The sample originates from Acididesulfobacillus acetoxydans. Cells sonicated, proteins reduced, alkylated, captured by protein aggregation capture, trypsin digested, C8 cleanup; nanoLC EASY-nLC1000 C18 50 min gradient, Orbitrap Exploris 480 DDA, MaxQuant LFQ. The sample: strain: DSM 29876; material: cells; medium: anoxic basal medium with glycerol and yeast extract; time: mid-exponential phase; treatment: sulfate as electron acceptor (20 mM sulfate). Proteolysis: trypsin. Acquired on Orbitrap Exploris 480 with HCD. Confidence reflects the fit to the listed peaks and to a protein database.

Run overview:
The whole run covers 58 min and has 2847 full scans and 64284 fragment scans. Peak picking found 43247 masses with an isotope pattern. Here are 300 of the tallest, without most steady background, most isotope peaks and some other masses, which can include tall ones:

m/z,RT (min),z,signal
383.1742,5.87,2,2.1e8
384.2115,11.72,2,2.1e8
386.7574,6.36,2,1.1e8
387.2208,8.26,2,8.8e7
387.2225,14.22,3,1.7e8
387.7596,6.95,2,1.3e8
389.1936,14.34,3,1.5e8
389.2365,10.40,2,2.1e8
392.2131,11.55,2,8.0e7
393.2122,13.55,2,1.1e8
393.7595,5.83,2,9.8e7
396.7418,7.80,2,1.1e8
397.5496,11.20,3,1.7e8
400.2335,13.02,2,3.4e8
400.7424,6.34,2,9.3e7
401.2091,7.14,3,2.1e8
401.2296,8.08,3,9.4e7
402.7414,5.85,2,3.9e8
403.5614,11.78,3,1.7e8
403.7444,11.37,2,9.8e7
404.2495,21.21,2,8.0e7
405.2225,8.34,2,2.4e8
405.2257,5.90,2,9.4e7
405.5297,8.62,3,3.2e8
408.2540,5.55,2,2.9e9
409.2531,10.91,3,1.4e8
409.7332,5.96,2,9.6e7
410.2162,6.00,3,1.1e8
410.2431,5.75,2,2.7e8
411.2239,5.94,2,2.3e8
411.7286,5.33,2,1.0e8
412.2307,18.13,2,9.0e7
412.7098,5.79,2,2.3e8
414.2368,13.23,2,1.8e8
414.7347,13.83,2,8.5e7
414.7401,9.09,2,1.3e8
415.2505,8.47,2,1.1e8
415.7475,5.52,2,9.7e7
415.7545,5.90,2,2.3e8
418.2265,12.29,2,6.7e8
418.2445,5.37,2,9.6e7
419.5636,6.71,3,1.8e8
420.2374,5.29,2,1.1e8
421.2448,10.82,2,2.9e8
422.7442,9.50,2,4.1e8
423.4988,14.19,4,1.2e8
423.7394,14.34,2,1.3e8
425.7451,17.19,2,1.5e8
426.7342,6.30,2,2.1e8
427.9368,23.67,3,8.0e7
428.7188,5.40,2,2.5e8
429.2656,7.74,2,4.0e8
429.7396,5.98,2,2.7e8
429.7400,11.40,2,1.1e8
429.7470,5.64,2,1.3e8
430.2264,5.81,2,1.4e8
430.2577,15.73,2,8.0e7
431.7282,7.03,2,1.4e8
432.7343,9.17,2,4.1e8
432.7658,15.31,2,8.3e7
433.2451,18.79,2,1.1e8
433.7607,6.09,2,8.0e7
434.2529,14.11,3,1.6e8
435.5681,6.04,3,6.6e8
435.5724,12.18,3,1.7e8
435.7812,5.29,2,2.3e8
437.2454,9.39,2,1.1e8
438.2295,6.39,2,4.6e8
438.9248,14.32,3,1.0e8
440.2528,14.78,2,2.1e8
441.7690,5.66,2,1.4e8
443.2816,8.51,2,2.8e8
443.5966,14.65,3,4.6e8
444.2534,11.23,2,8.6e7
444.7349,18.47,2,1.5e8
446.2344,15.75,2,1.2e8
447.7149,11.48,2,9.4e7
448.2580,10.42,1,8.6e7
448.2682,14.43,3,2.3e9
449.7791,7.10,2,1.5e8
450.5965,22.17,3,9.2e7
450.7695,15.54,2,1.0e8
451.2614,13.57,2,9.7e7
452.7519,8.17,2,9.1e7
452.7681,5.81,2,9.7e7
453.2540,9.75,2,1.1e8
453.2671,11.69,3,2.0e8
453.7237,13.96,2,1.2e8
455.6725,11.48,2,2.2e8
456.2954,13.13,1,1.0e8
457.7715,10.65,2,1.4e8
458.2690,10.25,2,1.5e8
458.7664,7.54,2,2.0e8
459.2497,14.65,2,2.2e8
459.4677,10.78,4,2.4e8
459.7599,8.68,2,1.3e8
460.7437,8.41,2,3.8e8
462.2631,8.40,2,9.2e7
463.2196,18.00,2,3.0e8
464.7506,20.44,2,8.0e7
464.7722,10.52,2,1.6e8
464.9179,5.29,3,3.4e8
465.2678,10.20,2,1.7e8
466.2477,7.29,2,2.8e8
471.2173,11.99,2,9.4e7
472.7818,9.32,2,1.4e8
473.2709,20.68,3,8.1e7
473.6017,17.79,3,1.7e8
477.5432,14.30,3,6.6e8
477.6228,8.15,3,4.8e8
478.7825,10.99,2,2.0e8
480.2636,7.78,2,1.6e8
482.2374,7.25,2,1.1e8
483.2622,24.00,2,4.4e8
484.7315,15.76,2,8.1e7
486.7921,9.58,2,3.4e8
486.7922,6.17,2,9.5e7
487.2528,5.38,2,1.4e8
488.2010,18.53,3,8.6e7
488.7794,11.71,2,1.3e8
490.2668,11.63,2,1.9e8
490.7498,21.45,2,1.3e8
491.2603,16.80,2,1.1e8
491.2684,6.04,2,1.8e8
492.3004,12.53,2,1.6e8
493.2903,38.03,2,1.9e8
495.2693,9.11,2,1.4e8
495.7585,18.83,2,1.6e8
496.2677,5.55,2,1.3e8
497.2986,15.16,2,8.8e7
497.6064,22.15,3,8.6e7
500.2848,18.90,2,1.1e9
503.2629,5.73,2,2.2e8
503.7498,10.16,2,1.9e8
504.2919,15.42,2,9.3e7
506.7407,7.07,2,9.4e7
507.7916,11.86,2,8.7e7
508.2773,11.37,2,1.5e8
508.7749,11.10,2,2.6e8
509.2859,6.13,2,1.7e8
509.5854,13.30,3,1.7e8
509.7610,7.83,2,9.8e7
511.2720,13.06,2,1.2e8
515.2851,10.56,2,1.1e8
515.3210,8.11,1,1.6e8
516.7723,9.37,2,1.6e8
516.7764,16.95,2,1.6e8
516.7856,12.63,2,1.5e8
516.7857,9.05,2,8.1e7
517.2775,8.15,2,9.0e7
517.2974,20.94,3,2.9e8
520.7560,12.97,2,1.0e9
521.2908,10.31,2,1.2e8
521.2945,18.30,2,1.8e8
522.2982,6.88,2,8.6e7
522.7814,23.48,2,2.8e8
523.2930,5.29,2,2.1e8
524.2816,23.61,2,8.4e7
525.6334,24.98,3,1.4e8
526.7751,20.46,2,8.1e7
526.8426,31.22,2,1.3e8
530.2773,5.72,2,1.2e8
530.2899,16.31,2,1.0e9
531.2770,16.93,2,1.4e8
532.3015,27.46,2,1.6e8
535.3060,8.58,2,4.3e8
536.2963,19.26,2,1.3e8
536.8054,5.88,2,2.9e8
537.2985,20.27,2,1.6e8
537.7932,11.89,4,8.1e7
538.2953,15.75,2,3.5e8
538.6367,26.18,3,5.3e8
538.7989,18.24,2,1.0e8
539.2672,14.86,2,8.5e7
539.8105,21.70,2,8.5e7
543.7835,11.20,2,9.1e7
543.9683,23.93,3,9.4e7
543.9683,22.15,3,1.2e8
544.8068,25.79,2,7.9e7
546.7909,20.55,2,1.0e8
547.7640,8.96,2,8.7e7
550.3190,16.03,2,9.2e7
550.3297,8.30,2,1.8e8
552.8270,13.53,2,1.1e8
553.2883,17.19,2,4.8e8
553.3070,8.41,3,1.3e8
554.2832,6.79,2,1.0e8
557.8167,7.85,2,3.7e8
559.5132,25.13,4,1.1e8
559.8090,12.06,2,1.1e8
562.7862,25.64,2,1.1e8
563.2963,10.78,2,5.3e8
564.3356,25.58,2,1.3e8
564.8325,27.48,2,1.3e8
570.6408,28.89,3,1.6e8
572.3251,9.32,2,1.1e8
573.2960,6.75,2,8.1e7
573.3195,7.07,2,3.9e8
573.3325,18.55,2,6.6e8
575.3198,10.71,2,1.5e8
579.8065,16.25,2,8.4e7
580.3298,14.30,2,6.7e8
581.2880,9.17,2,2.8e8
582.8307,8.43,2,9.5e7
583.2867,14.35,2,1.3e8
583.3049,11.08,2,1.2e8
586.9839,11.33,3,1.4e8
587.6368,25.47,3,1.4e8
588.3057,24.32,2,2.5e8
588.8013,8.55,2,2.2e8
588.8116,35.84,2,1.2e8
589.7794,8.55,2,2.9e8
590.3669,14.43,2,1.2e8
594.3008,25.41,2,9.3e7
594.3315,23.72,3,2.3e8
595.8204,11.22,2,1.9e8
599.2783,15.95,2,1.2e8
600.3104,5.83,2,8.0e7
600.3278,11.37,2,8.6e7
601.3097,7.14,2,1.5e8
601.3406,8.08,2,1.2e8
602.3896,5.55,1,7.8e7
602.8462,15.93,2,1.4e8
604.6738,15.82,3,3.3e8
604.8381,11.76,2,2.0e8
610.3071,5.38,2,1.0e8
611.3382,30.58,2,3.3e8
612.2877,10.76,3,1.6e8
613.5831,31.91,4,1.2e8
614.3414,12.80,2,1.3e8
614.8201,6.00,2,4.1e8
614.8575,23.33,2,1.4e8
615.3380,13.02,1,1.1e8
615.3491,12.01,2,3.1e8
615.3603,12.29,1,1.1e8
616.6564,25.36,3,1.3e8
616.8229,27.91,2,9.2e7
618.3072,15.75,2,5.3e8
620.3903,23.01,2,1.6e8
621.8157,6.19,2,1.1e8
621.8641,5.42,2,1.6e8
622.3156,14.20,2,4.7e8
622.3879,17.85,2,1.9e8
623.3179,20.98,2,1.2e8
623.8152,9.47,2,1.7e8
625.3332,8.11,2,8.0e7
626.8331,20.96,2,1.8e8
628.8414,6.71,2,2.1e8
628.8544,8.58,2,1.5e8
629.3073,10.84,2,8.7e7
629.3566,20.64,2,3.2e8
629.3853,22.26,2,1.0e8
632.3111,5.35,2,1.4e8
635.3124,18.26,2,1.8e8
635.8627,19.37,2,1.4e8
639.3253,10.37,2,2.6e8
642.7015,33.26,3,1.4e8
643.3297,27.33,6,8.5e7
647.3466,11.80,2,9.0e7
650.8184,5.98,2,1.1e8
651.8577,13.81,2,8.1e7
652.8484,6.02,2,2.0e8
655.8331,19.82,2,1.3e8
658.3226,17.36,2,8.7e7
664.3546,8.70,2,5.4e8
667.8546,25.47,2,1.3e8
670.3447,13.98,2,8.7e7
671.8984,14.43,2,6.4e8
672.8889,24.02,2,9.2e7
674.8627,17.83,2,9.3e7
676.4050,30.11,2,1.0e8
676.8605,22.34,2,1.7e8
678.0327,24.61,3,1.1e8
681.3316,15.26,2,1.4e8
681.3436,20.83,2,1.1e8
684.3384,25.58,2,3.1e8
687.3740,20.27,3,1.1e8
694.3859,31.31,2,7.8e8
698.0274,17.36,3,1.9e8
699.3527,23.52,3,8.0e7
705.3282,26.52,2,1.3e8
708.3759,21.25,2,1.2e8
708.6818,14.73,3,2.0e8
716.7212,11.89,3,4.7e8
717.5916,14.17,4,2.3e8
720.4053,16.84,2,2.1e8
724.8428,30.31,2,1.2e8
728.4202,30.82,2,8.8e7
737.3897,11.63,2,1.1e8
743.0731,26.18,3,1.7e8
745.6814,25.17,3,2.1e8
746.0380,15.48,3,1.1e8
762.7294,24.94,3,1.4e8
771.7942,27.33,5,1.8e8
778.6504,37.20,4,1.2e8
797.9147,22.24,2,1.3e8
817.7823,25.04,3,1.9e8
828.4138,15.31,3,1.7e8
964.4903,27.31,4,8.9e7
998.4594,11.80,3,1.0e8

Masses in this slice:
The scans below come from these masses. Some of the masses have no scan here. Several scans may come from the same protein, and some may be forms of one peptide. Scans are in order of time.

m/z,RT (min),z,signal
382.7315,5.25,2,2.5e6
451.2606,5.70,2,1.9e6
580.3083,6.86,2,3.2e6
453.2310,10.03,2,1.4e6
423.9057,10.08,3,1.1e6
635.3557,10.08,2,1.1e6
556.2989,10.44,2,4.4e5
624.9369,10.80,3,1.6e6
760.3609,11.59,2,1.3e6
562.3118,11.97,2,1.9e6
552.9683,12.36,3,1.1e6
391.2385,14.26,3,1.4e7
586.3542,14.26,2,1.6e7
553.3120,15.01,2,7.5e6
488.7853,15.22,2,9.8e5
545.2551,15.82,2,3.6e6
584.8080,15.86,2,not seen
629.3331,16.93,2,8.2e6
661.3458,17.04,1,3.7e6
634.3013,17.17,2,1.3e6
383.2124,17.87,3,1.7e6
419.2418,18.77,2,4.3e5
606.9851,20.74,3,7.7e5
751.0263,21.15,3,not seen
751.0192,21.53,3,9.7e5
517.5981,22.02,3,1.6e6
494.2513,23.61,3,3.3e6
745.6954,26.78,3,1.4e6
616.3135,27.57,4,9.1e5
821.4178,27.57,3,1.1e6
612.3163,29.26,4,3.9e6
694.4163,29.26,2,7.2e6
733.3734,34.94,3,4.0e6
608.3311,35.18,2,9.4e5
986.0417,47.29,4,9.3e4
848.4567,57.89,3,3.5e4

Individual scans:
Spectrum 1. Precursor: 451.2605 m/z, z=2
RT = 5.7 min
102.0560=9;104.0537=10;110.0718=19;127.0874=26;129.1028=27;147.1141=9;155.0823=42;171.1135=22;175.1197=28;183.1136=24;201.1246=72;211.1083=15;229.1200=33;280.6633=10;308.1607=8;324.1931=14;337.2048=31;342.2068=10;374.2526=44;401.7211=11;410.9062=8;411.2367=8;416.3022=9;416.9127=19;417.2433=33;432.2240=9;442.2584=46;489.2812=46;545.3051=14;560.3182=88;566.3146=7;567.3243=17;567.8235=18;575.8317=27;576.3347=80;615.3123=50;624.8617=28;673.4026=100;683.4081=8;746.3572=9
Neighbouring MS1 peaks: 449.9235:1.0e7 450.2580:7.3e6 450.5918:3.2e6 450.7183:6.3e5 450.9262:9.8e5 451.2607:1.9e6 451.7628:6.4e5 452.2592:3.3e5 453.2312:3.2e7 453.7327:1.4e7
Peak assignments: y1 (147.1141); y3 (374.2526); y4 (489.2812); y5 (560.3182); y5(2+) (280.6633); y6 (673.4026); y6(2+) (337.2048); b2 (229.1200); b3 (342.2068); y1-H2O (129.1028); b2-H2O (211.1083); b3-H2O (324.1931); a1 (102.0560); a2 (201.1246); precursor-H2O(2+) (442.2584)
Assignment: EVLADARK
Reliability: high, 98%
Lower-ranked matches: none
From: HEPN domain (DEACI_1107, A0A8S0WMC2)

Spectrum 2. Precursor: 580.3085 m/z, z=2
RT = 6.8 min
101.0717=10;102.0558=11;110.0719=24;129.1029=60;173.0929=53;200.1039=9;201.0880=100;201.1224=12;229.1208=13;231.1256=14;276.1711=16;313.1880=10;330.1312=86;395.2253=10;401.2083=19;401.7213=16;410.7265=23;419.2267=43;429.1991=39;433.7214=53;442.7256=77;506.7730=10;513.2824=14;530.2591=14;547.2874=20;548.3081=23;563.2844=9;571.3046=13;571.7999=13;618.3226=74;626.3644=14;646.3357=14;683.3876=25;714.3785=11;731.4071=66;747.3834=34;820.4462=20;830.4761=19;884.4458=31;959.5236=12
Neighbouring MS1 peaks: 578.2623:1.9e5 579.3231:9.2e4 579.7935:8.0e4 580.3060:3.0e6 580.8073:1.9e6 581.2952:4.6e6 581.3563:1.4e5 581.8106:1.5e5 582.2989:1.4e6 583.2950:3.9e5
Peak assignments: y4 (419.2267); y5 (547.2874); y6 (618.3226); y7 (731.4071); y8 (830.4761); y9 (959.5236); b2 (201.0880); b3 (330.1312); b4 (429.1991); y5-NH3 (530.2591); y7-NH3 (714.3785); a2 (173.0929); a4 (401.2083); precursor-H2O(2+) (571.3046); internal AQ (200.1039); internal EV-CO (201.1224); internal EV (229.1208); internal IAQ (313.1880); imm(Q) (101.0717); imm(E) (102.0558)
Assignment: AEEVIAQKGQS
Reliability: high, 99%
Lower-ranked matches: none
From: Fructose-like phosphotransferase enzyme IIB component 2 (DEACI_0755, A0A8S0Y1Y5)

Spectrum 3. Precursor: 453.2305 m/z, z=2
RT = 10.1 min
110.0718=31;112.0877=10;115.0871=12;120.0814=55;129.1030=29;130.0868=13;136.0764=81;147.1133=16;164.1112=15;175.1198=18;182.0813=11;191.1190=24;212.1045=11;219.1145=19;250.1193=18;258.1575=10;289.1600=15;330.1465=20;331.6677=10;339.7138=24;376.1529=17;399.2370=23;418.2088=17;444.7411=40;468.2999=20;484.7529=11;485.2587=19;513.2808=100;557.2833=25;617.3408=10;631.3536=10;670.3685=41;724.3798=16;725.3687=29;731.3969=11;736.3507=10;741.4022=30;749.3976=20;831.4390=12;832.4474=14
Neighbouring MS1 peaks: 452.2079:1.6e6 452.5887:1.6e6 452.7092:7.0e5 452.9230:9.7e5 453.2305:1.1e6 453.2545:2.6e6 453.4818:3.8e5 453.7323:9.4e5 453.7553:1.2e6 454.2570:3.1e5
Peak assignments: y1 (182.0813); b3 (399.2370); b4 (513.2808); b6 (724.3798); y3-NH3 (376.1529); imm(R-NH3) (112.0877); imm(Y) (136.0764)
Assignment: RIENPNY
Reliability: medium, 75%
Lower-ranked matches: none
From: Polysaccharide deacetylase (DEACI_2363, A0A8S0XBW1), if the peptide is right

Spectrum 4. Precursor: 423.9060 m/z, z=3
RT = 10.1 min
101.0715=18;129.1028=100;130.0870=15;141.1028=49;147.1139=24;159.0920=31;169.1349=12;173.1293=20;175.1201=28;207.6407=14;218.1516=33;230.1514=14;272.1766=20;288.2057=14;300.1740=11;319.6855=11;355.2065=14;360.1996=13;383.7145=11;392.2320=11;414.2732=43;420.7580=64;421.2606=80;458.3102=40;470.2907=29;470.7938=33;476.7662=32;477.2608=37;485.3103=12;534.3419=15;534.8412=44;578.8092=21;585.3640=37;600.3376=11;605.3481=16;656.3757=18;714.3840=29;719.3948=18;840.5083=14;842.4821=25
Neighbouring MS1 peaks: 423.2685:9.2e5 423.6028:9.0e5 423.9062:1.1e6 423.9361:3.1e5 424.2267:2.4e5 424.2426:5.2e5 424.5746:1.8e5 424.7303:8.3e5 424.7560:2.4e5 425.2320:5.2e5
Peak assignments: y1 (147.1139); y2 (218.1516); y4 (414.2732); y4(2+) (207.6407); y5 (485.3103); y6 (600.3376); y7 (714.3840); y8 (842.4821); y10(2+) (578.8092); b2 (300.1740); y1-H2O (129.1028); y1-NH3 (130.0870); y9-H2O(2+) (476.7662); y9-NH3(2+) (477.2608); a2 (272.1766); imm(Q) (101.0715); imm(W) (159.0920)
Assignment: LWQKNDAPVAK
Reliability: high, 99%
Lower-ranked matches: none
From: Uncharacterized protein (DEACI_2526, A0A8S0XC10)

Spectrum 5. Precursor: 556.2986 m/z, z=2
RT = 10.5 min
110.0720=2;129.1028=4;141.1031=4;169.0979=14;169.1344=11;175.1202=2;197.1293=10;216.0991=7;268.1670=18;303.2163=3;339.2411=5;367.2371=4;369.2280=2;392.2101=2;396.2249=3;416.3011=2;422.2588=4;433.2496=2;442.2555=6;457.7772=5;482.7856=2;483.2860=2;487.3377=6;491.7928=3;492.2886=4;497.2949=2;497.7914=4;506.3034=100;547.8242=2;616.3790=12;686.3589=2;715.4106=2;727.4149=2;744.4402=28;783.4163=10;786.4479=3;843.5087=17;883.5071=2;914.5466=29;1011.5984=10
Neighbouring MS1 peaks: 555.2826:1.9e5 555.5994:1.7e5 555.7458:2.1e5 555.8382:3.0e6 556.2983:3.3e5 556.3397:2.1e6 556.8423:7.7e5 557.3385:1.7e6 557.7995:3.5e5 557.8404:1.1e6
Peak assignments: y1 (175.1202); y7 (686.3589); y8 (783.4163); y8(2+) (392.2101); b2 (216.0991)
Assignment: TNLPSAAQPGR
Reliability: fairly high, 90%
Lower-ranked matches: none
From: FHA domain-containing protein (DEACI_0834, A0A8S0Y025)
Probably co-isolated: VPAVQEAIRK (2+, m/z 555.84): b2 (197.1293); b3 (268.1670); y2 (303.2163); b4 (367.2371); y3 (416.3011); y4 (487.3377); y5 (616.3790); y6 (744.4402); y7 (843.5087); y8 (914.5466); y9 (1011.5984)

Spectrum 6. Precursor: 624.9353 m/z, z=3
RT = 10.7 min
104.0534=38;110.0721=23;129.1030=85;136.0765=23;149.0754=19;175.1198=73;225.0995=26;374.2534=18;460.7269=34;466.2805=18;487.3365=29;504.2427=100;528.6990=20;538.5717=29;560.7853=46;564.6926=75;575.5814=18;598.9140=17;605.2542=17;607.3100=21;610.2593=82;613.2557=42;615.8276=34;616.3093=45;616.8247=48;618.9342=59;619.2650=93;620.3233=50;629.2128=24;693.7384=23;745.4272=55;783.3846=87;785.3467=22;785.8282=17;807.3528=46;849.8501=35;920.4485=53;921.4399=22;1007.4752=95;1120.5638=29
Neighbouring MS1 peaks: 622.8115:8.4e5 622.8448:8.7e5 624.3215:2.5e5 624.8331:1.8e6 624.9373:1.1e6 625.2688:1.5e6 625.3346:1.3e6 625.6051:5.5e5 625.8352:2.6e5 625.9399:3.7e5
Peak assignments: none
Assignment: no peptide assigned

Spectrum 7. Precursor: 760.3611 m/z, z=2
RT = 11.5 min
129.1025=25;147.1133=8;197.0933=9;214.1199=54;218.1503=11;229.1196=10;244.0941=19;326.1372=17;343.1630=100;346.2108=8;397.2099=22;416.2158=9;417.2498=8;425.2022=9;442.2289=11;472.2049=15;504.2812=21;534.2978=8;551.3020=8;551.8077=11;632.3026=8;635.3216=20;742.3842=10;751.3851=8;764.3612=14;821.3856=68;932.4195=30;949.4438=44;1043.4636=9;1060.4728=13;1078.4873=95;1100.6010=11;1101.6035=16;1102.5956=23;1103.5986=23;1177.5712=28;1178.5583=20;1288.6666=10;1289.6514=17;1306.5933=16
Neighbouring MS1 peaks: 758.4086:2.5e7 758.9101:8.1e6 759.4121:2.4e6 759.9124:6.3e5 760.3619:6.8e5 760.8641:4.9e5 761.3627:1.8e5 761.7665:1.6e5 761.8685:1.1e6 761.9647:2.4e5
Peak assignments: y1 (147.1133); y2 (218.1503); y3 (346.2108); y4 (417.2498); y5 (504.2812); y6 (635.3216); y7 (764.3612); y8 (821.3856); y9 (949.4438); y10 (1078.4873); y11 (1177.5712); y12 (1306.5933); b2 (214.1199); b3 (343.1630); b4 (442.2289); y1-H2O (129.1025); y9-NH3 (932.4195); y10-H2O (1060.4728); b2-NH3 (197.0933); b3-NH3 (326.1372); b4-NH3 (425.2022); internal EV (229.1196); internal NE (244.0941); internal NEVE (472.2049)
Assignment: VNEVEQGEMSAQAK
Reliability: high, 99%
Lower-ranked matches: none
From: Sulfite reductase (NADPH) (DEACI_1836, A0A8S0VWS6)

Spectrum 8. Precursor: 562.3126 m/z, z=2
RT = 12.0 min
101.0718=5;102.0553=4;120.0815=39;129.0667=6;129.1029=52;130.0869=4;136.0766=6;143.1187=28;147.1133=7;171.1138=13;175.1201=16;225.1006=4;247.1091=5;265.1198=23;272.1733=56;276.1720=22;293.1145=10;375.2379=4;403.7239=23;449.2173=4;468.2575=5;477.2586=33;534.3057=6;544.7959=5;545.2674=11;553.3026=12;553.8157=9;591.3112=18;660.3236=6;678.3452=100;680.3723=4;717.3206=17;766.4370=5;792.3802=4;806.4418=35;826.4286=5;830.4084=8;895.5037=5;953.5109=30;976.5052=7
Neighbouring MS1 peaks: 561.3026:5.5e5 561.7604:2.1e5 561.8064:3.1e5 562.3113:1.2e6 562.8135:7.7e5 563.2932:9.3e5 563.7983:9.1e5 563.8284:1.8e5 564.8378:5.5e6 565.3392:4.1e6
Peak assignments: y1 (175.1201); y3 (375.2379); y5 (591.3112); y6 (678.3452); y7 (806.4418); y7(2+) (403.7239); y8 (953.5109); y8(2+) (477.2586); b2 (171.1138); y8-H2O(2+) (468.2575); a2 (143.1187); precursor-H2O(2+) (553.3026); internal FK (276.1720); imm(E) (102.0553); imm(F) (120.0815)
Assignment: GIFKSSEVTR
Reliability: high, 99%
Lower-ranked matches: none
From: GTP cyclohydrolase 1 (folE, A0A8S0WFR2)

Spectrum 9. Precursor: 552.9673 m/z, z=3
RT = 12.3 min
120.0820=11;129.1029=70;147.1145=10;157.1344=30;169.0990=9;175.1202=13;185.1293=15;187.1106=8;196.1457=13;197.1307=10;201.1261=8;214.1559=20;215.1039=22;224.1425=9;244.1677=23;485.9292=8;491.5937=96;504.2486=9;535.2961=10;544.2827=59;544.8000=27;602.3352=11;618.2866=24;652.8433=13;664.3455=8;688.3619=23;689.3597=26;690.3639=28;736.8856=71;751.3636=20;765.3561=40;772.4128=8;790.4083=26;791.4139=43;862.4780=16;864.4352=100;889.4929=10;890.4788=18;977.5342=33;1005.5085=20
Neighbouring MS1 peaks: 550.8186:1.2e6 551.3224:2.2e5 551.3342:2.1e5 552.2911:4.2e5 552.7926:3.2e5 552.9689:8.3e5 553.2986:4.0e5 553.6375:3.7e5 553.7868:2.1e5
Peak assignments: y1 (147.1145); y11(2+) (652.8433); y12(2+) (688.3619); y13(2+) (736.8856); y13(3+) (491.5937); y14(2+) (772.4128); b2 (185.1293); y1-H2O (129.1029); b7-NH3 (664.3455); a2 (157.1344)
Assignment: LAPAEQAKELEDSKK
Reliability: fairly high, 90%
Lower-ranked matches: none
From: Polysaccharide deacetylase (DEACI_2363, A0A8S0XBW1)
Probably co-isolated: QIVFNEEAR (2+, m/z 553.29): y1 (175.1202); y4 (504.2486); b5 (602.3352); y5 (618.2866); y6 (765.3561)

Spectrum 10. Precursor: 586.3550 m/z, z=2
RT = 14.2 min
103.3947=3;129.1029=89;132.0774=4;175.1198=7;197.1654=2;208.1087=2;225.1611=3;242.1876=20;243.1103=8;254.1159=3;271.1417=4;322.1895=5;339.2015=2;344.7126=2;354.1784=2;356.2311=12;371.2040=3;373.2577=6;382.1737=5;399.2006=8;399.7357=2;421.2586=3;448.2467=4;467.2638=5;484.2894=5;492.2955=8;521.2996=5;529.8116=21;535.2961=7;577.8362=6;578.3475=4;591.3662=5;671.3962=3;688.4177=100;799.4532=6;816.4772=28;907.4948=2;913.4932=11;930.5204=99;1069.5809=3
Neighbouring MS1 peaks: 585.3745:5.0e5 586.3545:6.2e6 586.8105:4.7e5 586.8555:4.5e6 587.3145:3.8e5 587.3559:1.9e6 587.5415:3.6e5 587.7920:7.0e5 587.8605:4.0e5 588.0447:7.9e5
Peak assignments: y1 (175.1198); y2 (322.1895); y3 (421.2586); y4 (492.2955); y5 (591.3662); y6 (688.4177); y6(2+) (344.7126); y7 (816.4772); y8 (930.5204); y9(2+) (529.8116); b2 (242.1876); b3 (356.2311); b4 (484.2894); y6-NH3 (671.3962); y7-NH3 (799.4532); y8-NH3 (913.4932); y9-NH3(2+) (521.2996); b2-NH3 (225.1611); b3-NH3 (339.2015); b4-NH3 (467.2638); precursor-NH3(2+) (577.8362); internal NQ (243.1103); internal KNQ (371.2040)
Assignment: LKNQPVAVFR
Reliability: high, 99%
Lower-ranked matches: none
From: Uncharacterized ArCR, COG2043 (DEACI_0882, A0A8S0X3M8)

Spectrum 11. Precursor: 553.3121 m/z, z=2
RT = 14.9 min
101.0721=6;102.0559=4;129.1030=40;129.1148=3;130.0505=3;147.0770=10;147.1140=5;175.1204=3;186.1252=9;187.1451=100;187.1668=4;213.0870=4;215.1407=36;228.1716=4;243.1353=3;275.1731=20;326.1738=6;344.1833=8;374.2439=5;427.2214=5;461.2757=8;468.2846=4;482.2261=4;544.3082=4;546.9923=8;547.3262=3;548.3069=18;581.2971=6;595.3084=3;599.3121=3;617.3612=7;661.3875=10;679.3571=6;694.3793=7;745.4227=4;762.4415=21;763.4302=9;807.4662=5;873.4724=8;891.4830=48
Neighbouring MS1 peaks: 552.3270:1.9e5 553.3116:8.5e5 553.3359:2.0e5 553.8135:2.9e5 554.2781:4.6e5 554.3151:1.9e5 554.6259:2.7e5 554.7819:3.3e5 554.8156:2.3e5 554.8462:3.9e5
Peak assignments: y1 (147.0770); y2 (275.1731); y3 (374.2439); y4 (461.2757); y5 (548.3069); y6 (661.3875); y7 (762.4415); y8 (891.4830); b2 (215.1407); b3 (344.1833); y1-NH3 (130.0505); y7-NH3 (745.4227); y8-H2O (873.4724); b3-H2O (326.1738); b4-H2O (427.2214); a2 (187.1451); precursor-H2O(2+) (544.3082); internal VK (228.1716); internal LE (243.1353); imm(Q) (101.0721); imm(E) (102.0559)
Assignment: TLETLSSVKQ
Reliability: high, 99%
Lower-ranked matches: none
From: Sulfite reductase (NADPH) (DEACI_1836, A0A8S0VWS6)

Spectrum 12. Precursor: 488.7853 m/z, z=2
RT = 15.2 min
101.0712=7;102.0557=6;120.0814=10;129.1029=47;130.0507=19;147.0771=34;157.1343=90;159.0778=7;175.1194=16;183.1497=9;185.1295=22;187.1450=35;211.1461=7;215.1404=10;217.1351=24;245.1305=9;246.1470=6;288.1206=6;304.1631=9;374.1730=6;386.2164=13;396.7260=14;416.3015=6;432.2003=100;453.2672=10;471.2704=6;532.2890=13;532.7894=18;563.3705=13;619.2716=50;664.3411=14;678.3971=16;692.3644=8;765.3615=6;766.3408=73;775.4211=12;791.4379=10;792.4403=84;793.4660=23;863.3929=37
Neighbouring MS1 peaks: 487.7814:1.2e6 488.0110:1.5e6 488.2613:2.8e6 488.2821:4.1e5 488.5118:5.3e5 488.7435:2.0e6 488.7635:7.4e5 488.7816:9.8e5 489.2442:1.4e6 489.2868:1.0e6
Peak assignments: y3 (416.3015); y4 (563.3705); y5 (678.3971); y6 (792.4403); y6(2+) (396.7260); y7(2+) (453.2672); b2 (185.1295); y1-H2O (129.1029); y6-NH3 (775.4211); a2 (157.1343); internal DFIR (532.2890); imm(F) (120.0814)
Assignment: AINDFIRK
Reliability: high, 99%
Lower-ranked matches: none
From: Uroporphyrinogen decarboxylase (DEACI_1567, A0A8S0WN06)

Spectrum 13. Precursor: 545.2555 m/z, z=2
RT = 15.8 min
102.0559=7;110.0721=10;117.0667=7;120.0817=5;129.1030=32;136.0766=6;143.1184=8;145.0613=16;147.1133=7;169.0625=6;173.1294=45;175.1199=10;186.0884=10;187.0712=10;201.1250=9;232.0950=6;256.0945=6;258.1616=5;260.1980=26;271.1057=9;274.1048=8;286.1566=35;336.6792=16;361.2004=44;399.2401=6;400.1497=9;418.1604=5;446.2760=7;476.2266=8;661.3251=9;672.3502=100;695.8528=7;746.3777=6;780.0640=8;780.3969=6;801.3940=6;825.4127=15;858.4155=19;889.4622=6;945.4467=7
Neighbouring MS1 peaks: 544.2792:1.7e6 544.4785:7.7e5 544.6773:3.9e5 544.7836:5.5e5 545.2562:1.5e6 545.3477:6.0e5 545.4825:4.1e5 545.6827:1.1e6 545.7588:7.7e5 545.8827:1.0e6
Peak assignments: y1 (175.1199); y2 (361.2004); y3 (476.2266); y5 (672.3502); y5(2+) (336.6792); y6 (801.3940); y7 (858.4155); y8 (945.4467); b2 (145.0613); b3 (232.0950); b5 (418.1604); b4-H2O (271.1057); b5-H2O (400.1497); a2 (117.0667); internal GE-H2O (169.0625); internal GE (187.0712); internal SGE-H2O (256.0945); internal SGE (274.1048); imm(E) (102.0559)
Assignment: SGSGEPVDWR
Reliability: high, 99%
Lower-ranked matches: none
From: PhoU domain protein (DEACI_0313, A0A8S0XAC3)

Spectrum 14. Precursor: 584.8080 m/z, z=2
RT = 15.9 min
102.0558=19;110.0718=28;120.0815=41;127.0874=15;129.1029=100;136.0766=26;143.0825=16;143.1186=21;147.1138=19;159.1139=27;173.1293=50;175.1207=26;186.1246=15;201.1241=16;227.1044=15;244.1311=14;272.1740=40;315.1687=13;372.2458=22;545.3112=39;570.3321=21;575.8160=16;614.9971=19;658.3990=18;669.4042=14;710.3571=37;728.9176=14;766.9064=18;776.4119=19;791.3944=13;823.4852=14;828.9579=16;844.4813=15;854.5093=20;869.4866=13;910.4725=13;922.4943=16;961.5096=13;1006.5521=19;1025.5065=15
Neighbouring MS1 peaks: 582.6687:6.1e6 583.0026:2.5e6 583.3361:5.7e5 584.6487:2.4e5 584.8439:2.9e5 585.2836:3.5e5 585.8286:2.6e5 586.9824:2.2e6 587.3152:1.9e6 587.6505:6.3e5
Peak assignments: none
Assignment: unassigned

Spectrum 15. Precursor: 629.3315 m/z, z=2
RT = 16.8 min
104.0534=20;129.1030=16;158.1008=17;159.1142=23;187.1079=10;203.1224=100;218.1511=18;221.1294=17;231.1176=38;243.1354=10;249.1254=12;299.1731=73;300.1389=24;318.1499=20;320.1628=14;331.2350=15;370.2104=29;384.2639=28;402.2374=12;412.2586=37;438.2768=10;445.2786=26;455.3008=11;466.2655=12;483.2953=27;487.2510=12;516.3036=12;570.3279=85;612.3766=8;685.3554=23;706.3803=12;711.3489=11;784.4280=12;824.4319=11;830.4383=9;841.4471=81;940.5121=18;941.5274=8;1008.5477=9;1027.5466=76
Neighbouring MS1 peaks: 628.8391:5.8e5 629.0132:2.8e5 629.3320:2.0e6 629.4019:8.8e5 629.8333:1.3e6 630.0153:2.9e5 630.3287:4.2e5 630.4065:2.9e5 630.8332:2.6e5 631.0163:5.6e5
Peak assignments: y4 (402.2374); y6 (570.3279); y7 (685.3554); y8 (784.4280); y9 (841.4471); y10 (940.5121); y11 (1027.5466); b2 (231.1176); b3 (318.1499); y1-H2O (129.1030); b3-H2O (300.1389); a2 (203.1224); internal VS-CO (159.1142); internal VS (187.1079); imm(M) (104.0534)
Assignment: MVSVGVDPAGPTK
Reliability: high, 99%
Lower-ranked matches: none
From: Uncharacterized protein (DEACI_2526, A0A8S0XC10)

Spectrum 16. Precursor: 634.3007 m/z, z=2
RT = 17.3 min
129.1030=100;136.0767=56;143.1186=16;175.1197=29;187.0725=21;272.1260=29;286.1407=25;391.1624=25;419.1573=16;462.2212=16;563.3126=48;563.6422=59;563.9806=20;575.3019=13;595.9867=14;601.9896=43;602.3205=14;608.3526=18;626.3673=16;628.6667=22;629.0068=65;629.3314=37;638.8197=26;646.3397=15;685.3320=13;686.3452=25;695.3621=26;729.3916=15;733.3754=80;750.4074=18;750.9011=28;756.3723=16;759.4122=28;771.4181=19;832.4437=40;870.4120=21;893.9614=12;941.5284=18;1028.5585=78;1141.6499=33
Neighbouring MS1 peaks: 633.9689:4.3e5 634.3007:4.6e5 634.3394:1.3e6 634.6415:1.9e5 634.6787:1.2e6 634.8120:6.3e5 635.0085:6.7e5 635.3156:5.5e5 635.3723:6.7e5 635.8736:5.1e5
Peak assignments: none
Assignment: no reliable match

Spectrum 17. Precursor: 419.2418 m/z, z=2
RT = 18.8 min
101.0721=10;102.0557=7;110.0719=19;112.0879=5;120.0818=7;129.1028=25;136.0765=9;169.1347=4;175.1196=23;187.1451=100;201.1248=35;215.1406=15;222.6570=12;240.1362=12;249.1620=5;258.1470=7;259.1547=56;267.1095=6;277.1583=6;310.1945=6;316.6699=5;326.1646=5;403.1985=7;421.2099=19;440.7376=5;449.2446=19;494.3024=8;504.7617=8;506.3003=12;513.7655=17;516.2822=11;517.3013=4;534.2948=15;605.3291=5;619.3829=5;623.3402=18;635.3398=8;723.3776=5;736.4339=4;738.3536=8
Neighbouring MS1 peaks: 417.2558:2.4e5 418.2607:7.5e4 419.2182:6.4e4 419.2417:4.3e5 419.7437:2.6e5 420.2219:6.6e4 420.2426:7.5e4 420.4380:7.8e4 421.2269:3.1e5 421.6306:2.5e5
Peak assignments: y4 (494.3024); y5 (623.3402); y6 (736.4339); b2 (215.1406); b5 (635.3398); y5-H2O (605.3291); b3-H2O (326.1646); a2 (187.1451); internal EKY-H2O (403.1985); internal EKY (421.2099); internal LEKY (534.2948); imm(E) (102.0557); imm(Y) (136.0765)
Assignment: TLEKYLA
Reliability: medium, 80%
Lower-ranked matches: none
From: Mannitol dehydrogenase Rossmann domain protein (DEACI_3292, A0A8S0VY52), if the peptide is right

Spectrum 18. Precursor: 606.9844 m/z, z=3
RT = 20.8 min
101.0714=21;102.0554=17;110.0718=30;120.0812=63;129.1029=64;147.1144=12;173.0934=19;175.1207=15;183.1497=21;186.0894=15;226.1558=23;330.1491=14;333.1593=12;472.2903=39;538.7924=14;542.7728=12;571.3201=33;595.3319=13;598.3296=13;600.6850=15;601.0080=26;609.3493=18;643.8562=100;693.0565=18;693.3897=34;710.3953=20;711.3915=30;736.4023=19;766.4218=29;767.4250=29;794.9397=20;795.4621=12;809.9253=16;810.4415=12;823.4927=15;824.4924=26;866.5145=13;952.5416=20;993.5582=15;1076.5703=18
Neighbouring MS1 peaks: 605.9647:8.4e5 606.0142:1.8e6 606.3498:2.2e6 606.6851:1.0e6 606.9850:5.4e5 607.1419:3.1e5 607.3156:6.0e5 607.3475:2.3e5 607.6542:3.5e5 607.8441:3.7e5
Peak assignments: y1 (147.1144); y9 (1076.5703); y9(2+) (538.7924); y10(2+) (595.3319); y11(2+) (643.8562); y13(2+) (736.4023); y14(2+) (809.9253); y1-H2O (129.1029); b3-H2O (330.1491); a1 (102.0554); a2 (173.0934); internal FGQ (333.1593); imm(Q) (101.0714); imm(H) (110.0718); imm(F) (120.0812)
Assignment: EAFGQPIGKFQHNAFK
Reliability: fairly high, 90%
Lower-ranked matches: none
From: Acyl-CoA dehydrogenase/oxidase C-terminal (DEACI_1946, A0A8S0WFR7)
Probably co-isolated: RLPGVENVQLTHPSIR (3+, m/z 606.01): y1 (175.1207); y4 (472.2903); y5 (609.3493); y6 (710.3953); b7 (766.4218); b9 (993.5582)

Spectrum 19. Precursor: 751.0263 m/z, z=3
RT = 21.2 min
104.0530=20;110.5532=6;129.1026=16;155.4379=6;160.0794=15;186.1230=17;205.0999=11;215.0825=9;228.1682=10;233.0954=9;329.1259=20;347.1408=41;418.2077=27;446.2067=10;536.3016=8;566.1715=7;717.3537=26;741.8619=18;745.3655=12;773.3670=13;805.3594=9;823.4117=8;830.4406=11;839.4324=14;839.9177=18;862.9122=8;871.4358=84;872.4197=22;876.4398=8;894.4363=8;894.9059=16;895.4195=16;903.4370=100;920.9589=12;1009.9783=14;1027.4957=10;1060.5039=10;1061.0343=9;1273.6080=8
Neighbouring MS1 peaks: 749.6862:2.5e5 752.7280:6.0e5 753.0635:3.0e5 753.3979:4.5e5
Peak assignments: y6 (717.3537); y7 (830.4406); y13(2+) (805.3594); y15(2+) (903.4370); y17(2+) (1009.9783); y18(2+) (1060.5039); b2 (233.0954); b3 (347.1408); b4 (446.2067); y1-H2O (129.1026); y13-CH4SO(2+) (773.3670); y15-H2O(2+) (894.4363); y15-NH3(2+) (894.9059); b2-H2O (215.0825); b3-H2O (329.1259); a2 (205.0999); a4 (418.2077); imm(M) (104.0530)
Assignment: MTNVPVEM(+15.99)EM(+15.99)NLLGNDRQK
Reliability: fairly high, 90%
Lower-ranked matches: none
From: Uncharacterized protein (DEACI_2526, A0A8S0XC10)

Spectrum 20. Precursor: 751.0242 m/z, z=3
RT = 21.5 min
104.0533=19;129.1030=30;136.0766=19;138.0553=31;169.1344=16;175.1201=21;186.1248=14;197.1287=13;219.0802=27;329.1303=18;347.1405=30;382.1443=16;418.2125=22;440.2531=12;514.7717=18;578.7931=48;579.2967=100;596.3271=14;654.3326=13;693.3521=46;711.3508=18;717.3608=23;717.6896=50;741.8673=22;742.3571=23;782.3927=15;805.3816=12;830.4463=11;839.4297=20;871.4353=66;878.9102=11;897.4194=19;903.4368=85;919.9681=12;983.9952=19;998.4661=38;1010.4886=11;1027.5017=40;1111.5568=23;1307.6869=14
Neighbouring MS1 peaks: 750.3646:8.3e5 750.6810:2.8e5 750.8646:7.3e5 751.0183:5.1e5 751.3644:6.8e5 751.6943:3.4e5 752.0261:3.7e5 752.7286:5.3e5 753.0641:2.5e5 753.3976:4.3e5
Same precursor as scan 19 and at about the same time. The peaks in common include that scan's b3, y6, y7 and y15(2+).
Peak assignments: y6 (717.3608); y7 (830.4463); y13(2+) (805.3816); y15(2+) (903.4368); b3 (347.1405); y1-H2O (129.1030); y15-CH4SO(2+) (871.4353); b3-H2O (329.1303); imm(M) (104.0533)
Assignment: MTNVPVEM(+15.99)EM(+15.99)NLLGNDRQK
Reliability: fairly high, 90%
Lower-ranked matches: none
From: Uncharacterized protein (DEACI_2526, A0A8S0XC10)
Probably co-isolated: AM(+15.99)YIM(+15.99)GEDPVLTDADANHVR (3+, m/z 750.68): y1 (175.1201); b2 (219.0802); b3 (382.1443); y5 (596.3271); y7 (782.3927); y8 (897.4194); y9 (998.4661); y10 (1111.5568); y12 (1307.6869)

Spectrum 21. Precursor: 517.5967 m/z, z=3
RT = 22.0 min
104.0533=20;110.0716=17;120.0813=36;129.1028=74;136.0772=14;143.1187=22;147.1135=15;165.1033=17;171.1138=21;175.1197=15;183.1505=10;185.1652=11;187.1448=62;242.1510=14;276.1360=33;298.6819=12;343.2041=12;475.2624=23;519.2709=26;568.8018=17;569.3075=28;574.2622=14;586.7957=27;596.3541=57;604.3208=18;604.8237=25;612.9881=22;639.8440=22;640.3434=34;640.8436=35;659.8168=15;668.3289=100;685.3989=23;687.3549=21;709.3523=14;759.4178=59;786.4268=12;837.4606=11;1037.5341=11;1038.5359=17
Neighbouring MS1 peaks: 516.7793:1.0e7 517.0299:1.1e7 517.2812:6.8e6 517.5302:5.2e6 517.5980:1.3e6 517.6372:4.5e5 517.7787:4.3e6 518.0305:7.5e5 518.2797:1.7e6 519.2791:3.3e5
Peak assignments: y1 (175.1197); y9(2+) (586.7957); y10(2+) (668.3289); y10-NH3(2+) (659.8168); a2 (187.1448); imm(H) (110.0716); imm(F) (120.0813); imm(Y) (136.0772)
Assignment: TLYGEEHELFRR as its M+1 isotope
Reliability: low, 45%
Lower-ranked matches: none
From: Acyl-CoA dehydrogenase/oxidase C-terminal (DEACI_1946, A0A8S0WFR7), if the peptide is right

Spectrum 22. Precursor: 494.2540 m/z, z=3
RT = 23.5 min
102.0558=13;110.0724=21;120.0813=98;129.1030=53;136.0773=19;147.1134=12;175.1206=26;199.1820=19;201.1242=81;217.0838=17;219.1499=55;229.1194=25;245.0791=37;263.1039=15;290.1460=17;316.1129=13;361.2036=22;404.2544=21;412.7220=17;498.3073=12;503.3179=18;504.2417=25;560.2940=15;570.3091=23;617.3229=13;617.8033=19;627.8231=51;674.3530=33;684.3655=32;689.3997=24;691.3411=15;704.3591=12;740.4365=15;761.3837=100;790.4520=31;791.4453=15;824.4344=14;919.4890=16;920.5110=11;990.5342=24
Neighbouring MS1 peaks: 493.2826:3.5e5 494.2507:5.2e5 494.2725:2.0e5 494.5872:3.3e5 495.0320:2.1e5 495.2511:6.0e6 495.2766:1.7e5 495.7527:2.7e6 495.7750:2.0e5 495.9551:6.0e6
Peak assignments: y1 (147.1134); y3 (404.2544); y4 (503.3179); y5 (689.3997); y6 (790.4520); y7 (919.4890); y8 (990.5342); y9(2+) (560.2940); y10(2+) (617.8033); y11(2+) (691.3411); y1-H2O (129.1030); a2 (219.1499); imm(E) (102.0558); imm(F) (120.0813)
Assignment: VFDEAETWVKEK
Reliability: high, 99%
Lower-ranked matches: none
From: Pyridoxal 5'-phosphate synthase (DEACI_2119, A0A8S0X1T7)

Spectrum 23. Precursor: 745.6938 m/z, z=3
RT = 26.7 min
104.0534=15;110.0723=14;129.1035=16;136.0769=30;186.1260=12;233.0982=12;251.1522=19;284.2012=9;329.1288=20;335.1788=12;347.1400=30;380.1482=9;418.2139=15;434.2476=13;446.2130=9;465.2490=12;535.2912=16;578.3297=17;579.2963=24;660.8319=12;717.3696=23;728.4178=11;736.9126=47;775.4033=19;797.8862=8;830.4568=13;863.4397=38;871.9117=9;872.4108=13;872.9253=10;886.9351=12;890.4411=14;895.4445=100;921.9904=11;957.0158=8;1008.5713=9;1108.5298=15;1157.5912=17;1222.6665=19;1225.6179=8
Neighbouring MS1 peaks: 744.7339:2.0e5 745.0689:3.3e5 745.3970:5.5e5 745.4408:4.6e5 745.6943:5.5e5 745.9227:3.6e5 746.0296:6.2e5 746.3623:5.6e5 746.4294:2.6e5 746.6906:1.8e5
Against scan 20, this peptide measures about 15.99 Da lighter. Recurring here: scan 20's b3, y6 and y7. Moved by the same mass, divided by the ion's charge: that scan's y15(2+) to 895.4445.
Peak assignments: y6 (717.3696); y7 (830.4568); y15(2+) (895.4445); b2 (233.0982); b3 (347.1400); b4 (446.2130); y1-H2O (129.1035); y15-CH4SO(2+) (863.4397); y15-NH3(2+) (886.9351); b3-H2O (329.1288); a4 (418.2139); internal LLG (284.2012); imm(M) (104.0534)
Assignment: MTNVPVEMEM(+15.99)NLLGNDRQK
Reliability: low, 55%
Lower-ranked matches: MTNVPVEM(+15.99)EMNLLGNDRQK (very low, 35%)
From: Uncharacterized protein (DEACI_2526, A0A8S0XC10)

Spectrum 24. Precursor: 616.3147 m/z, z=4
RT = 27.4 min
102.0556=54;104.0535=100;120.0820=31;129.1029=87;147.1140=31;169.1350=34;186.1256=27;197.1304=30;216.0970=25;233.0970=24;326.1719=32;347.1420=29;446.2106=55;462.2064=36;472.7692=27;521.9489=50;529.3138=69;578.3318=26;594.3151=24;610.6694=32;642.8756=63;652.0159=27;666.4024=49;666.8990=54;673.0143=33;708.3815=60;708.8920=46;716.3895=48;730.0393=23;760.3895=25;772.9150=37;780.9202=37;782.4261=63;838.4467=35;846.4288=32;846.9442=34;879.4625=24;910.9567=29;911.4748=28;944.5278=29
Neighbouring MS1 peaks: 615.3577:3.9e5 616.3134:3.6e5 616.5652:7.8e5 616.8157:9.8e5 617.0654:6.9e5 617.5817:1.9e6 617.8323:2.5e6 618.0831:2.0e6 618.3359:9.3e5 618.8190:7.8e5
Compared with scan 19, the neutral mass is about 211.17 Da heavier. Shared peaks include scan 19's b2, b3 and b4. Shifted by that mass, divided by the ion's charge: scan 19's y13(2+) to 910.9567 (y15(2+) here).
Peak assignments: y1 (147.1140); y8 (944.5278); y8(2+) (472.7692); y9(2+) (529.3138); y11(2+) (642.8756); y12(2+) (716.3895); y13(2+) (780.9202); y14(2+) (846.4288); y15(2+) (910.9567); y17(3+) (673.0143); b2 (233.0970); b3 (347.1420); b4 (446.2106); y1-H2O (129.1029); internal PVE (326.1719); imm(E) (102.0556); imm(M) (104.0535)
Assignment: MTNVPVEMEM(+15.99)NLLGNDRQKVK
Reliability: fairly high, 85%
Lower-ranked matches: MTNVPVEM(+15.99)EMNLLGNDRQKVK (very low, 15%)
From: Uncharacterized protein (DEACI_2526, A0A8S0XC10)

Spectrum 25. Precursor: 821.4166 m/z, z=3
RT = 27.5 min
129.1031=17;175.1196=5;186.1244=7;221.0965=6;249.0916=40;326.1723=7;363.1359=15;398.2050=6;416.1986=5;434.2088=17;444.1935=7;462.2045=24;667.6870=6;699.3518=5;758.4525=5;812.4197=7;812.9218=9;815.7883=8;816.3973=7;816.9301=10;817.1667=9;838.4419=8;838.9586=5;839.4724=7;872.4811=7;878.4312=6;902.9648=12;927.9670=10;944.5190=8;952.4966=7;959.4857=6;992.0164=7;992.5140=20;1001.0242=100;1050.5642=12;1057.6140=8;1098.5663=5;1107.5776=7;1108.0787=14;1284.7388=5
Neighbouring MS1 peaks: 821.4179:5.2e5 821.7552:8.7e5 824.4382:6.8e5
Peak assignments: y9 (1057.6140); y11 (1284.7388); y14(2+) (838.4419); y15(2+) (902.9648); y16(2+) (952.4966); y17(2+) (1001.0242); y18(2+) (1050.5642); y19(2+) (1107.5776); b2 (249.0916); b3 (363.1359); b4 (462.2045); y1-H2O (129.1031); y17-H2O(2+) (992.0164); y17-NH3(2+) (992.5140); y19-H2O(2+) (1098.5663); b4-CH4SO (398.2050); b4-H2O (444.1935); a2 (221.0965); a4 (434.2088); internal PVE (326.1723); y19(2+) iso1 (1108.0787)
Assignment: M(+15.99)TNVPVEMEMNLLGNDRQKVK
Reliability: fairly high, 90%
Lower-ranked matches: none
From: Uncharacterized protein (DEACI_2526, A0A8S0XC10)

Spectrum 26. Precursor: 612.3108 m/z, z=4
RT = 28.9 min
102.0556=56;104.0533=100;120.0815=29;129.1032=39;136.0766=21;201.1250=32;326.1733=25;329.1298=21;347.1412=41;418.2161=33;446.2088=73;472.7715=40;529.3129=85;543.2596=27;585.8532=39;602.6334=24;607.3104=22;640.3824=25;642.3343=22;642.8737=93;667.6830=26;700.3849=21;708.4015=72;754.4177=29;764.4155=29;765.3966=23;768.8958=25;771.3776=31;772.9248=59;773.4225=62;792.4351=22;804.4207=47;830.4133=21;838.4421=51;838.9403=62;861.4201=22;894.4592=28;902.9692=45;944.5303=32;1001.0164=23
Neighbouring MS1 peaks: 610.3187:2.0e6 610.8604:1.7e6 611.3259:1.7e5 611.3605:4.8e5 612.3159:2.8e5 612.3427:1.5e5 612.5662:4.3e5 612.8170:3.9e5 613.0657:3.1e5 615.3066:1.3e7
Compared with scan 25, the neutral mass is about 16.01 Da lighter. Shared peaks include scan 25's y14(2+), y15(2+) and y17(2+).
Peak assignments: y8 (944.5303); y8(2+) (472.7715); y9(2+) (529.3129); y10(2+) (585.8532); y11(2+) (642.8737); y12(2+) (708.4015); y13(2+) (772.9248); y14(2+) (838.4421); y15(2+) (902.9692); y17(2+) (1001.0164); y17(3+) (667.6830); b3 (347.1412); b4 (446.2088); b5 (543.2596); b6 (642.3343); b7 (771.3776); y1-H2O (129.1032); y13-NH3(2+) (764.4155); y15-NH3(2+) (894.4592); b3-H2O (329.1298); a4 (418.2161); internal PVE (326.1733); imm(E) (102.0556); imm(M) (104.0533); y13(2+) iso1 (773.4225); y14(2+) iso1 (838.9403)
Assignment: MTNVPVEMEMNLLGNDRQKVK
Reliability: fairly high, 90%
Lower-ranked matches: none
From: Uncharacterized protein (DEACI_2526, A0A8S0XC10)

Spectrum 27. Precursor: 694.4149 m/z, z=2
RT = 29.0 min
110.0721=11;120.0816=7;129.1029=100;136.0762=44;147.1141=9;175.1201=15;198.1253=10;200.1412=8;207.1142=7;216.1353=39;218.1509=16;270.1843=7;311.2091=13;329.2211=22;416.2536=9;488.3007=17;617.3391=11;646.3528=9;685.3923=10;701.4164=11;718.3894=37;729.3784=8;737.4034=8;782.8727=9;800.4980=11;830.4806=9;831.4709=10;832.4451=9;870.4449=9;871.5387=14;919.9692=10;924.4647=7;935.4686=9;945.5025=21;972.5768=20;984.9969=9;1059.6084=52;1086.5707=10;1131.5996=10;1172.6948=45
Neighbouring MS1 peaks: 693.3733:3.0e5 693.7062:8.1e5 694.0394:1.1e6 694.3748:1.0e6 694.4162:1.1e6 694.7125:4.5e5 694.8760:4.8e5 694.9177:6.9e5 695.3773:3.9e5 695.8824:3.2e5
Peak assignments: y1 (147.1141); y2 (218.1509); y6 (701.4164); y7 (800.4980); y8 (871.5387); y9 (972.5768); y10 (1059.6084); y11 (1172.6948); b2 (216.1353); b3 (329.2211); b4 (416.2536); y1-H2O (129.1029); y2-H2O (200.1412); b2-H2O (198.1253); b3-H2O (311.2091)
Assignment: SKLSTAVQELIAK
Reliability: high, 99%
Lower-ranked matches: none
From: Pyridoxal 5'-phosphate synthase (DEACI_2119, A0A8S0X1T7)

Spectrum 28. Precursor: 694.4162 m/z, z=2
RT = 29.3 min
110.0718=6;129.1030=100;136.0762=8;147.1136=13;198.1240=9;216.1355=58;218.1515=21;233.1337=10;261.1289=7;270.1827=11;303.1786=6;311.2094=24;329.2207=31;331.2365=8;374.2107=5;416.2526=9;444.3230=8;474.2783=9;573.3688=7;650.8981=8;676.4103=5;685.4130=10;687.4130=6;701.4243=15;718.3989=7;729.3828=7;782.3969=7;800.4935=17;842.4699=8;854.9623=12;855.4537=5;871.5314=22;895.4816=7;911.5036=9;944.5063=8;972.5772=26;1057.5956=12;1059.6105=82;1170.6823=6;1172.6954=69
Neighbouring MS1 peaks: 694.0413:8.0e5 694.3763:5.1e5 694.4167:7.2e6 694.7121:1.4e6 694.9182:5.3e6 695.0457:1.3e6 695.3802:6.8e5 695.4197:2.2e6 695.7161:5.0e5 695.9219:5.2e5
Same precursor as scan 27 and at about the same time. Recurring here: scan 27's y1, y2, y6, y7, y8, y9, y10 and y11.
Peak assignments: y1 (147.1136); y2 (218.1515); y3 (331.2365); y4 (444.3230); y5 (573.3688); y6 (701.4243); y7 (800.4935); y8 (871.5314); y9 (972.5772); y10 (1059.6105); y11 (1172.6954); y12(2+) (650.8981); b2 (216.1355); b3 (329.2207); b4 (416.2526); b7 (687.4130); b9 (944.5063); b10 (1057.5956); b11 (1170.6823); y1-H2O (129.1030); b2-H2O (198.1240); b3-H2O (311.2094); precursor-H2O(2+) (685.4130)
Assignment: SKLSTAVQELIAK
Reliability: high, 99%
Lower-ranked matches: none
From: Pyridoxal 5'-phosphate synthase (DEACI_2119, A0A8S0X1T7)

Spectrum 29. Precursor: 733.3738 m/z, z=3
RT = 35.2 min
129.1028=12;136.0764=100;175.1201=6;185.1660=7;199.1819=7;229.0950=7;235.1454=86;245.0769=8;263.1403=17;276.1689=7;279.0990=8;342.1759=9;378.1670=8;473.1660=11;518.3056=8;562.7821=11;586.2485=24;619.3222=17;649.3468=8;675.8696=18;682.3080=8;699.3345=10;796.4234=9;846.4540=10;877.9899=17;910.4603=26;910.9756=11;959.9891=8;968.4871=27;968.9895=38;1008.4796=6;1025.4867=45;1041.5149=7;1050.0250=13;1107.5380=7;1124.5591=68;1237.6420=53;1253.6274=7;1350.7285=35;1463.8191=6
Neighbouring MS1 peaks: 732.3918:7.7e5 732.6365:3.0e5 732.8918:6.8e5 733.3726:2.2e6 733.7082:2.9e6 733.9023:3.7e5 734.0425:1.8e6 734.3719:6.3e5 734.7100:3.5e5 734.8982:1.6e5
Peak assignments: y1 (175.1201); y2 (276.1689); y4 (518.3056); y5 (649.3468); y6 (796.4234); y7 (910.4603); y8 (1025.4867); y9 (1124.5591); y9(2+) (562.7821); y10 (1237.6420); y10(2+) (619.3222); y11 (1350.7285); y11(2+) (675.8696); y12 (1463.8191); y14(2+) (846.4540); y15(2+) (910.9756); y16(2+) (968.4871); y17(2+) (1050.0250); b2 (263.1403); b3 (378.1670); y9-NH3 (1107.5380); y17-NH3(2+) (1041.5149); a2 (235.1454); internal NN (229.0950); internal DE (245.0769); internal YD (279.0990); internal DENN (473.1660); imm(Y) (136.0764); y16(2+) iso1 (968.9895)
Assignment: VYDENNLLIVDNFMNKTR
Reliability: high, 99%
Lower-ranked matches: none
From: Pyridoxal 5'-phosphate synthase (DEACI_2119, A0A8S0X1T7)

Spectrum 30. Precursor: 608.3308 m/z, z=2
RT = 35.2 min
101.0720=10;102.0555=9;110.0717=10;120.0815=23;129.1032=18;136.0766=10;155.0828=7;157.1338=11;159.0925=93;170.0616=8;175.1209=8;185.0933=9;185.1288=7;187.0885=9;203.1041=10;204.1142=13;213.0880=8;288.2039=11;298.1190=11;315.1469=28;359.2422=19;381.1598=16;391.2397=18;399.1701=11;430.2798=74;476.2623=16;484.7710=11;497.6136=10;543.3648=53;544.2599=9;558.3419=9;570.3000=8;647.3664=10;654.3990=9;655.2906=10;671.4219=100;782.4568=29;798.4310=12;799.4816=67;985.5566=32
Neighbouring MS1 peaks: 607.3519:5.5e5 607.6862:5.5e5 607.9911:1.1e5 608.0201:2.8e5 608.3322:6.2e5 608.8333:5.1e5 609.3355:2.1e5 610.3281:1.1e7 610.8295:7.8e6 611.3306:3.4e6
Peak assignments: y2 (288.2039); y3 (359.2422); y4 (430.2798); y5 (543.3648); y6 (671.4219); y7 (799.4816); y8 (985.5566); y6-NH3 (654.3990); y7-NH3 (782.4568); y8-NH3(2+) (484.7710); b2-H2O (213.0880); b3-H2O (399.1701); b5-H2O (655.2906); a1 (102.0555); a2 (203.1041); internal IA-CO (157.1338); internal IA (185.1288); internal WQ (315.1469); imm(Q) (101.0720); imm(W) (159.0925)
Assignment: ETWQQIAARI
Reliability: high, 99%
Lower-ranked matches: none
From: Uncharacterized ArCR, COG2043 (DEACI_0882, A0A8S0X3M8)

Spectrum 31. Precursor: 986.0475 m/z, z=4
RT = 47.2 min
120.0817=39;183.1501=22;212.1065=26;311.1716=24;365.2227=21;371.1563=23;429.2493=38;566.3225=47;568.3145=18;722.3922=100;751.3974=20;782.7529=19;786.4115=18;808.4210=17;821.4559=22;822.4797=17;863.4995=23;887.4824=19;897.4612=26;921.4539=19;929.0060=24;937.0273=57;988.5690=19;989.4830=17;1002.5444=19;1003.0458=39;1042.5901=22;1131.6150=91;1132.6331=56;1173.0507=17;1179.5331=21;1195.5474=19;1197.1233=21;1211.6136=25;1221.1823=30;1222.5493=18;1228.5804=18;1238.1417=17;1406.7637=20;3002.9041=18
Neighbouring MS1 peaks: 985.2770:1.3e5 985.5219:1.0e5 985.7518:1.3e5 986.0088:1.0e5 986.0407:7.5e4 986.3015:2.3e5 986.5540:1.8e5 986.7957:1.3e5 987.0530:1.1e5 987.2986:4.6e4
Peak assignments: y6 (722.3922); y7 (821.4559); y10 (1131.6150); y10(2+) (566.3225); y14(2+) (751.3974); y15(2+) (808.4210); b16(2+) (863.4995); b17(2+) (937.0273); y18-NH3(2+) (921.4539); internal PNV (311.1716); internal PDGT (371.1563); internal FPIA (429.2493); internal PIATAN (568.3145); imm(F) (120.0817)
Assignment: SKLSTAVQELIAKQEVFPIATANPDGTPNVVPMTFVK
Reliability: low, 60%
Lower-ranked matches: none
From: Pyridoxal 5'-phosphate synthase (DEACI_2119, A0A8S0X1T7), if the peptide is right

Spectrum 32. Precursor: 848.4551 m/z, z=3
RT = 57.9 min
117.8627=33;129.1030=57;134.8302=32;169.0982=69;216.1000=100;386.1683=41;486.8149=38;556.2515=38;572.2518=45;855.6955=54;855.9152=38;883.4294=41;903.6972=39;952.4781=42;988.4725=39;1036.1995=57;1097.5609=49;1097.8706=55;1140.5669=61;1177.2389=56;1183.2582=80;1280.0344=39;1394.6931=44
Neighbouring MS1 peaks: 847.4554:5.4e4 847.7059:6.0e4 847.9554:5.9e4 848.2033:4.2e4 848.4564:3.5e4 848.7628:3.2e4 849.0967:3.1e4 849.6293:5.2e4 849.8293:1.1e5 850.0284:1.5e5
Peak assignments: none
Assignment: unknown

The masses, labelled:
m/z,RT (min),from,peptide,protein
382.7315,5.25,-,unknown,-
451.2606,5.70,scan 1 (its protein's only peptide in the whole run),EVLADARK,HEPN domain (A0A8S0WMC2) (rests on one peptide)
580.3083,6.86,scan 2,AEEVIAQKGQS,Fructose-like phosphotransferase enzyme IIB component 2 (A0A8S0Y1Y5)
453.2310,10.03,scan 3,RIENPNY (uncertain),"Polysaccharide deacetylase (A0A8S0XBW1), if the peptide is right"
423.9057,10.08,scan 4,LWQKNDAPVAK,Uncharacterized protein (A0A8S0XC10)
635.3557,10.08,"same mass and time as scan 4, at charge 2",LWQKNDAPVAK,Uncharacterized protein (A0A8S0XC10)
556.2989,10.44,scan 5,TNLPSAAQPGR,FHA domain-containing protein (A0A8S0Y025)
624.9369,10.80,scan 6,unknown,-
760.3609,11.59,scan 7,VNEVEQGEMSAQAK,Sulfite reductase (NADPH) (A0A8S0VWS6)
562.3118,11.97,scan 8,GIFKSSEVTR,folE
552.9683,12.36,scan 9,LAPAEQAKELEDSKK,Polysaccharide deacetylase (A0A8S0XBW1)
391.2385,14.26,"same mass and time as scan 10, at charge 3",LKNQPVAVFR,"Uncharacterized ArCR, COG2043 (A0A8S0X3M8)"
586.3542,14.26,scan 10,LKNQPVAVFR,"Uncharacterized ArCR, COG2043 (A0A8S0X3M8)"
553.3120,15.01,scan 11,TLETLSSVKQ,Sulfite reductase (NADPH) (A0A8S0VWS6)
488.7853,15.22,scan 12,AINDFIRK,Uroporphyrinogen decarboxylase (A0A8S0WN06)
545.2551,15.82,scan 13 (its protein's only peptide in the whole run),SGSGEPVDWR,PhoU domain protein (A0A8S0XAC3) (rests on one peptide)
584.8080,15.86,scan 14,unknown,-
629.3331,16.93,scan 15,MVSVGVDPAGPTK,Uncharacterized protein (A0A8S0XC10)
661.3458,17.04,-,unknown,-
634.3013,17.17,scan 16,unknown,-
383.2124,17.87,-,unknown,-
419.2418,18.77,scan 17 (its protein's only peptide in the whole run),TLEKYLA (uncertain),"Mannitol dehydrogenase Rossmann domain protein (A0A8S0VY52), if the peptide is right (rests on one peptide)"
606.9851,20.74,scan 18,EAFGQPIGKFQHNAFK,Acyl-CoA dehydrogenase/oxidase C-terminal (A0A8S0WFR7)
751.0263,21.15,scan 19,MTNVPVEM(+15.99)EM(+15.99)NLLGNDRQK,Uncharacterized protein (A0A8S0XC10)
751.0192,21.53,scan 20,MTNVPVEM(+15.99)EM(+15.99)NLLGNDRQK,Uncharacterized protein (A0A8S0XC10)
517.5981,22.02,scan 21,TLYGEEHELFRR as its M+1 isotope (only a guess),"Acyl-CoA dehydrogenase/oxidase C-terminal (A0A8S0WFR7), if the peptide is right"
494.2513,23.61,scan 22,VFDEAETWVKEK,Pyridoxal 5'-phosphate synthase (A0A8S0X1T7)
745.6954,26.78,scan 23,MTNVPVEMEM(+15.99)NLLGNDRQK (site uncertain),Uncharacterized protein (A0A8S0XC10)
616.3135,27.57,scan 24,MTNVPVEMEM(+15.99)NLLGNDRQKVK (site uncertain),Uncharacterized protein (A0A8S0XC10)
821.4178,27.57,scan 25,M(+15.99)TNVPVEMEMNLLGNDRQKVK,Uncharacterized protein (A0A8S0XC10)
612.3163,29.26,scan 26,MTNVPVEMEMNLLGNDRQKVK,Uncharacterized protein (A0A8S0XC10)
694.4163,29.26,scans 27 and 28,SKLSTAVQELIAK,Pyridoxal 5'-phosphate synthase (A0A8S0X1T7)
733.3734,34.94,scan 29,VYDENNLLIVDNFMNKTR,Pyridoxal 5'-phosphate synthase (A0A8S0X1T7)
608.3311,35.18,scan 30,ETWQQIAARI,"Uncharacterized ArCR, COG2043 (A0A8S0X3M8)"
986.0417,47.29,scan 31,SKLSTAVQELIAKQEVFPIATANPDGTPNVVPMTFVK (uncertain),"Pyridoxal 5'-phosphate synthase (A0A8S0X1T7), if the peptide is right"
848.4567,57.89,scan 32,unknown,-

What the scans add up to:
- Scans 4, 15, 19, 20, 23, 24, 25 and 26: 4 peptides of Uncharacterized protein (DEACI_2526, A0A8S0XC10). These scans cover residues 31-41, 49-61 and 95-115 of its 187 residues.
- Scans 7 and 11: 2 peptides of Sulfite reductase (NADPH) (DEACI_1836, A0A8S0VWS6). These scans cover residues 59-72 and 291-300 of its 300 residues.
- Scans 10 and 30: 2 peptides of Uncharacterized ArCR, COG2043 (DEACI_0882, A0A8S0X3M8). These scans cover residues 11-20 and 229-238 of its 238 residues.
- Scans 22, 27, 28 and 29: 3 peptides of Pyridoxal 5'-phosphate synthase (DEACI_2119, A0A8S0X1T7). These scans cover residues 2-14, 39-56 and 92-103 of its 133 residues. Scan 31 may belong here too.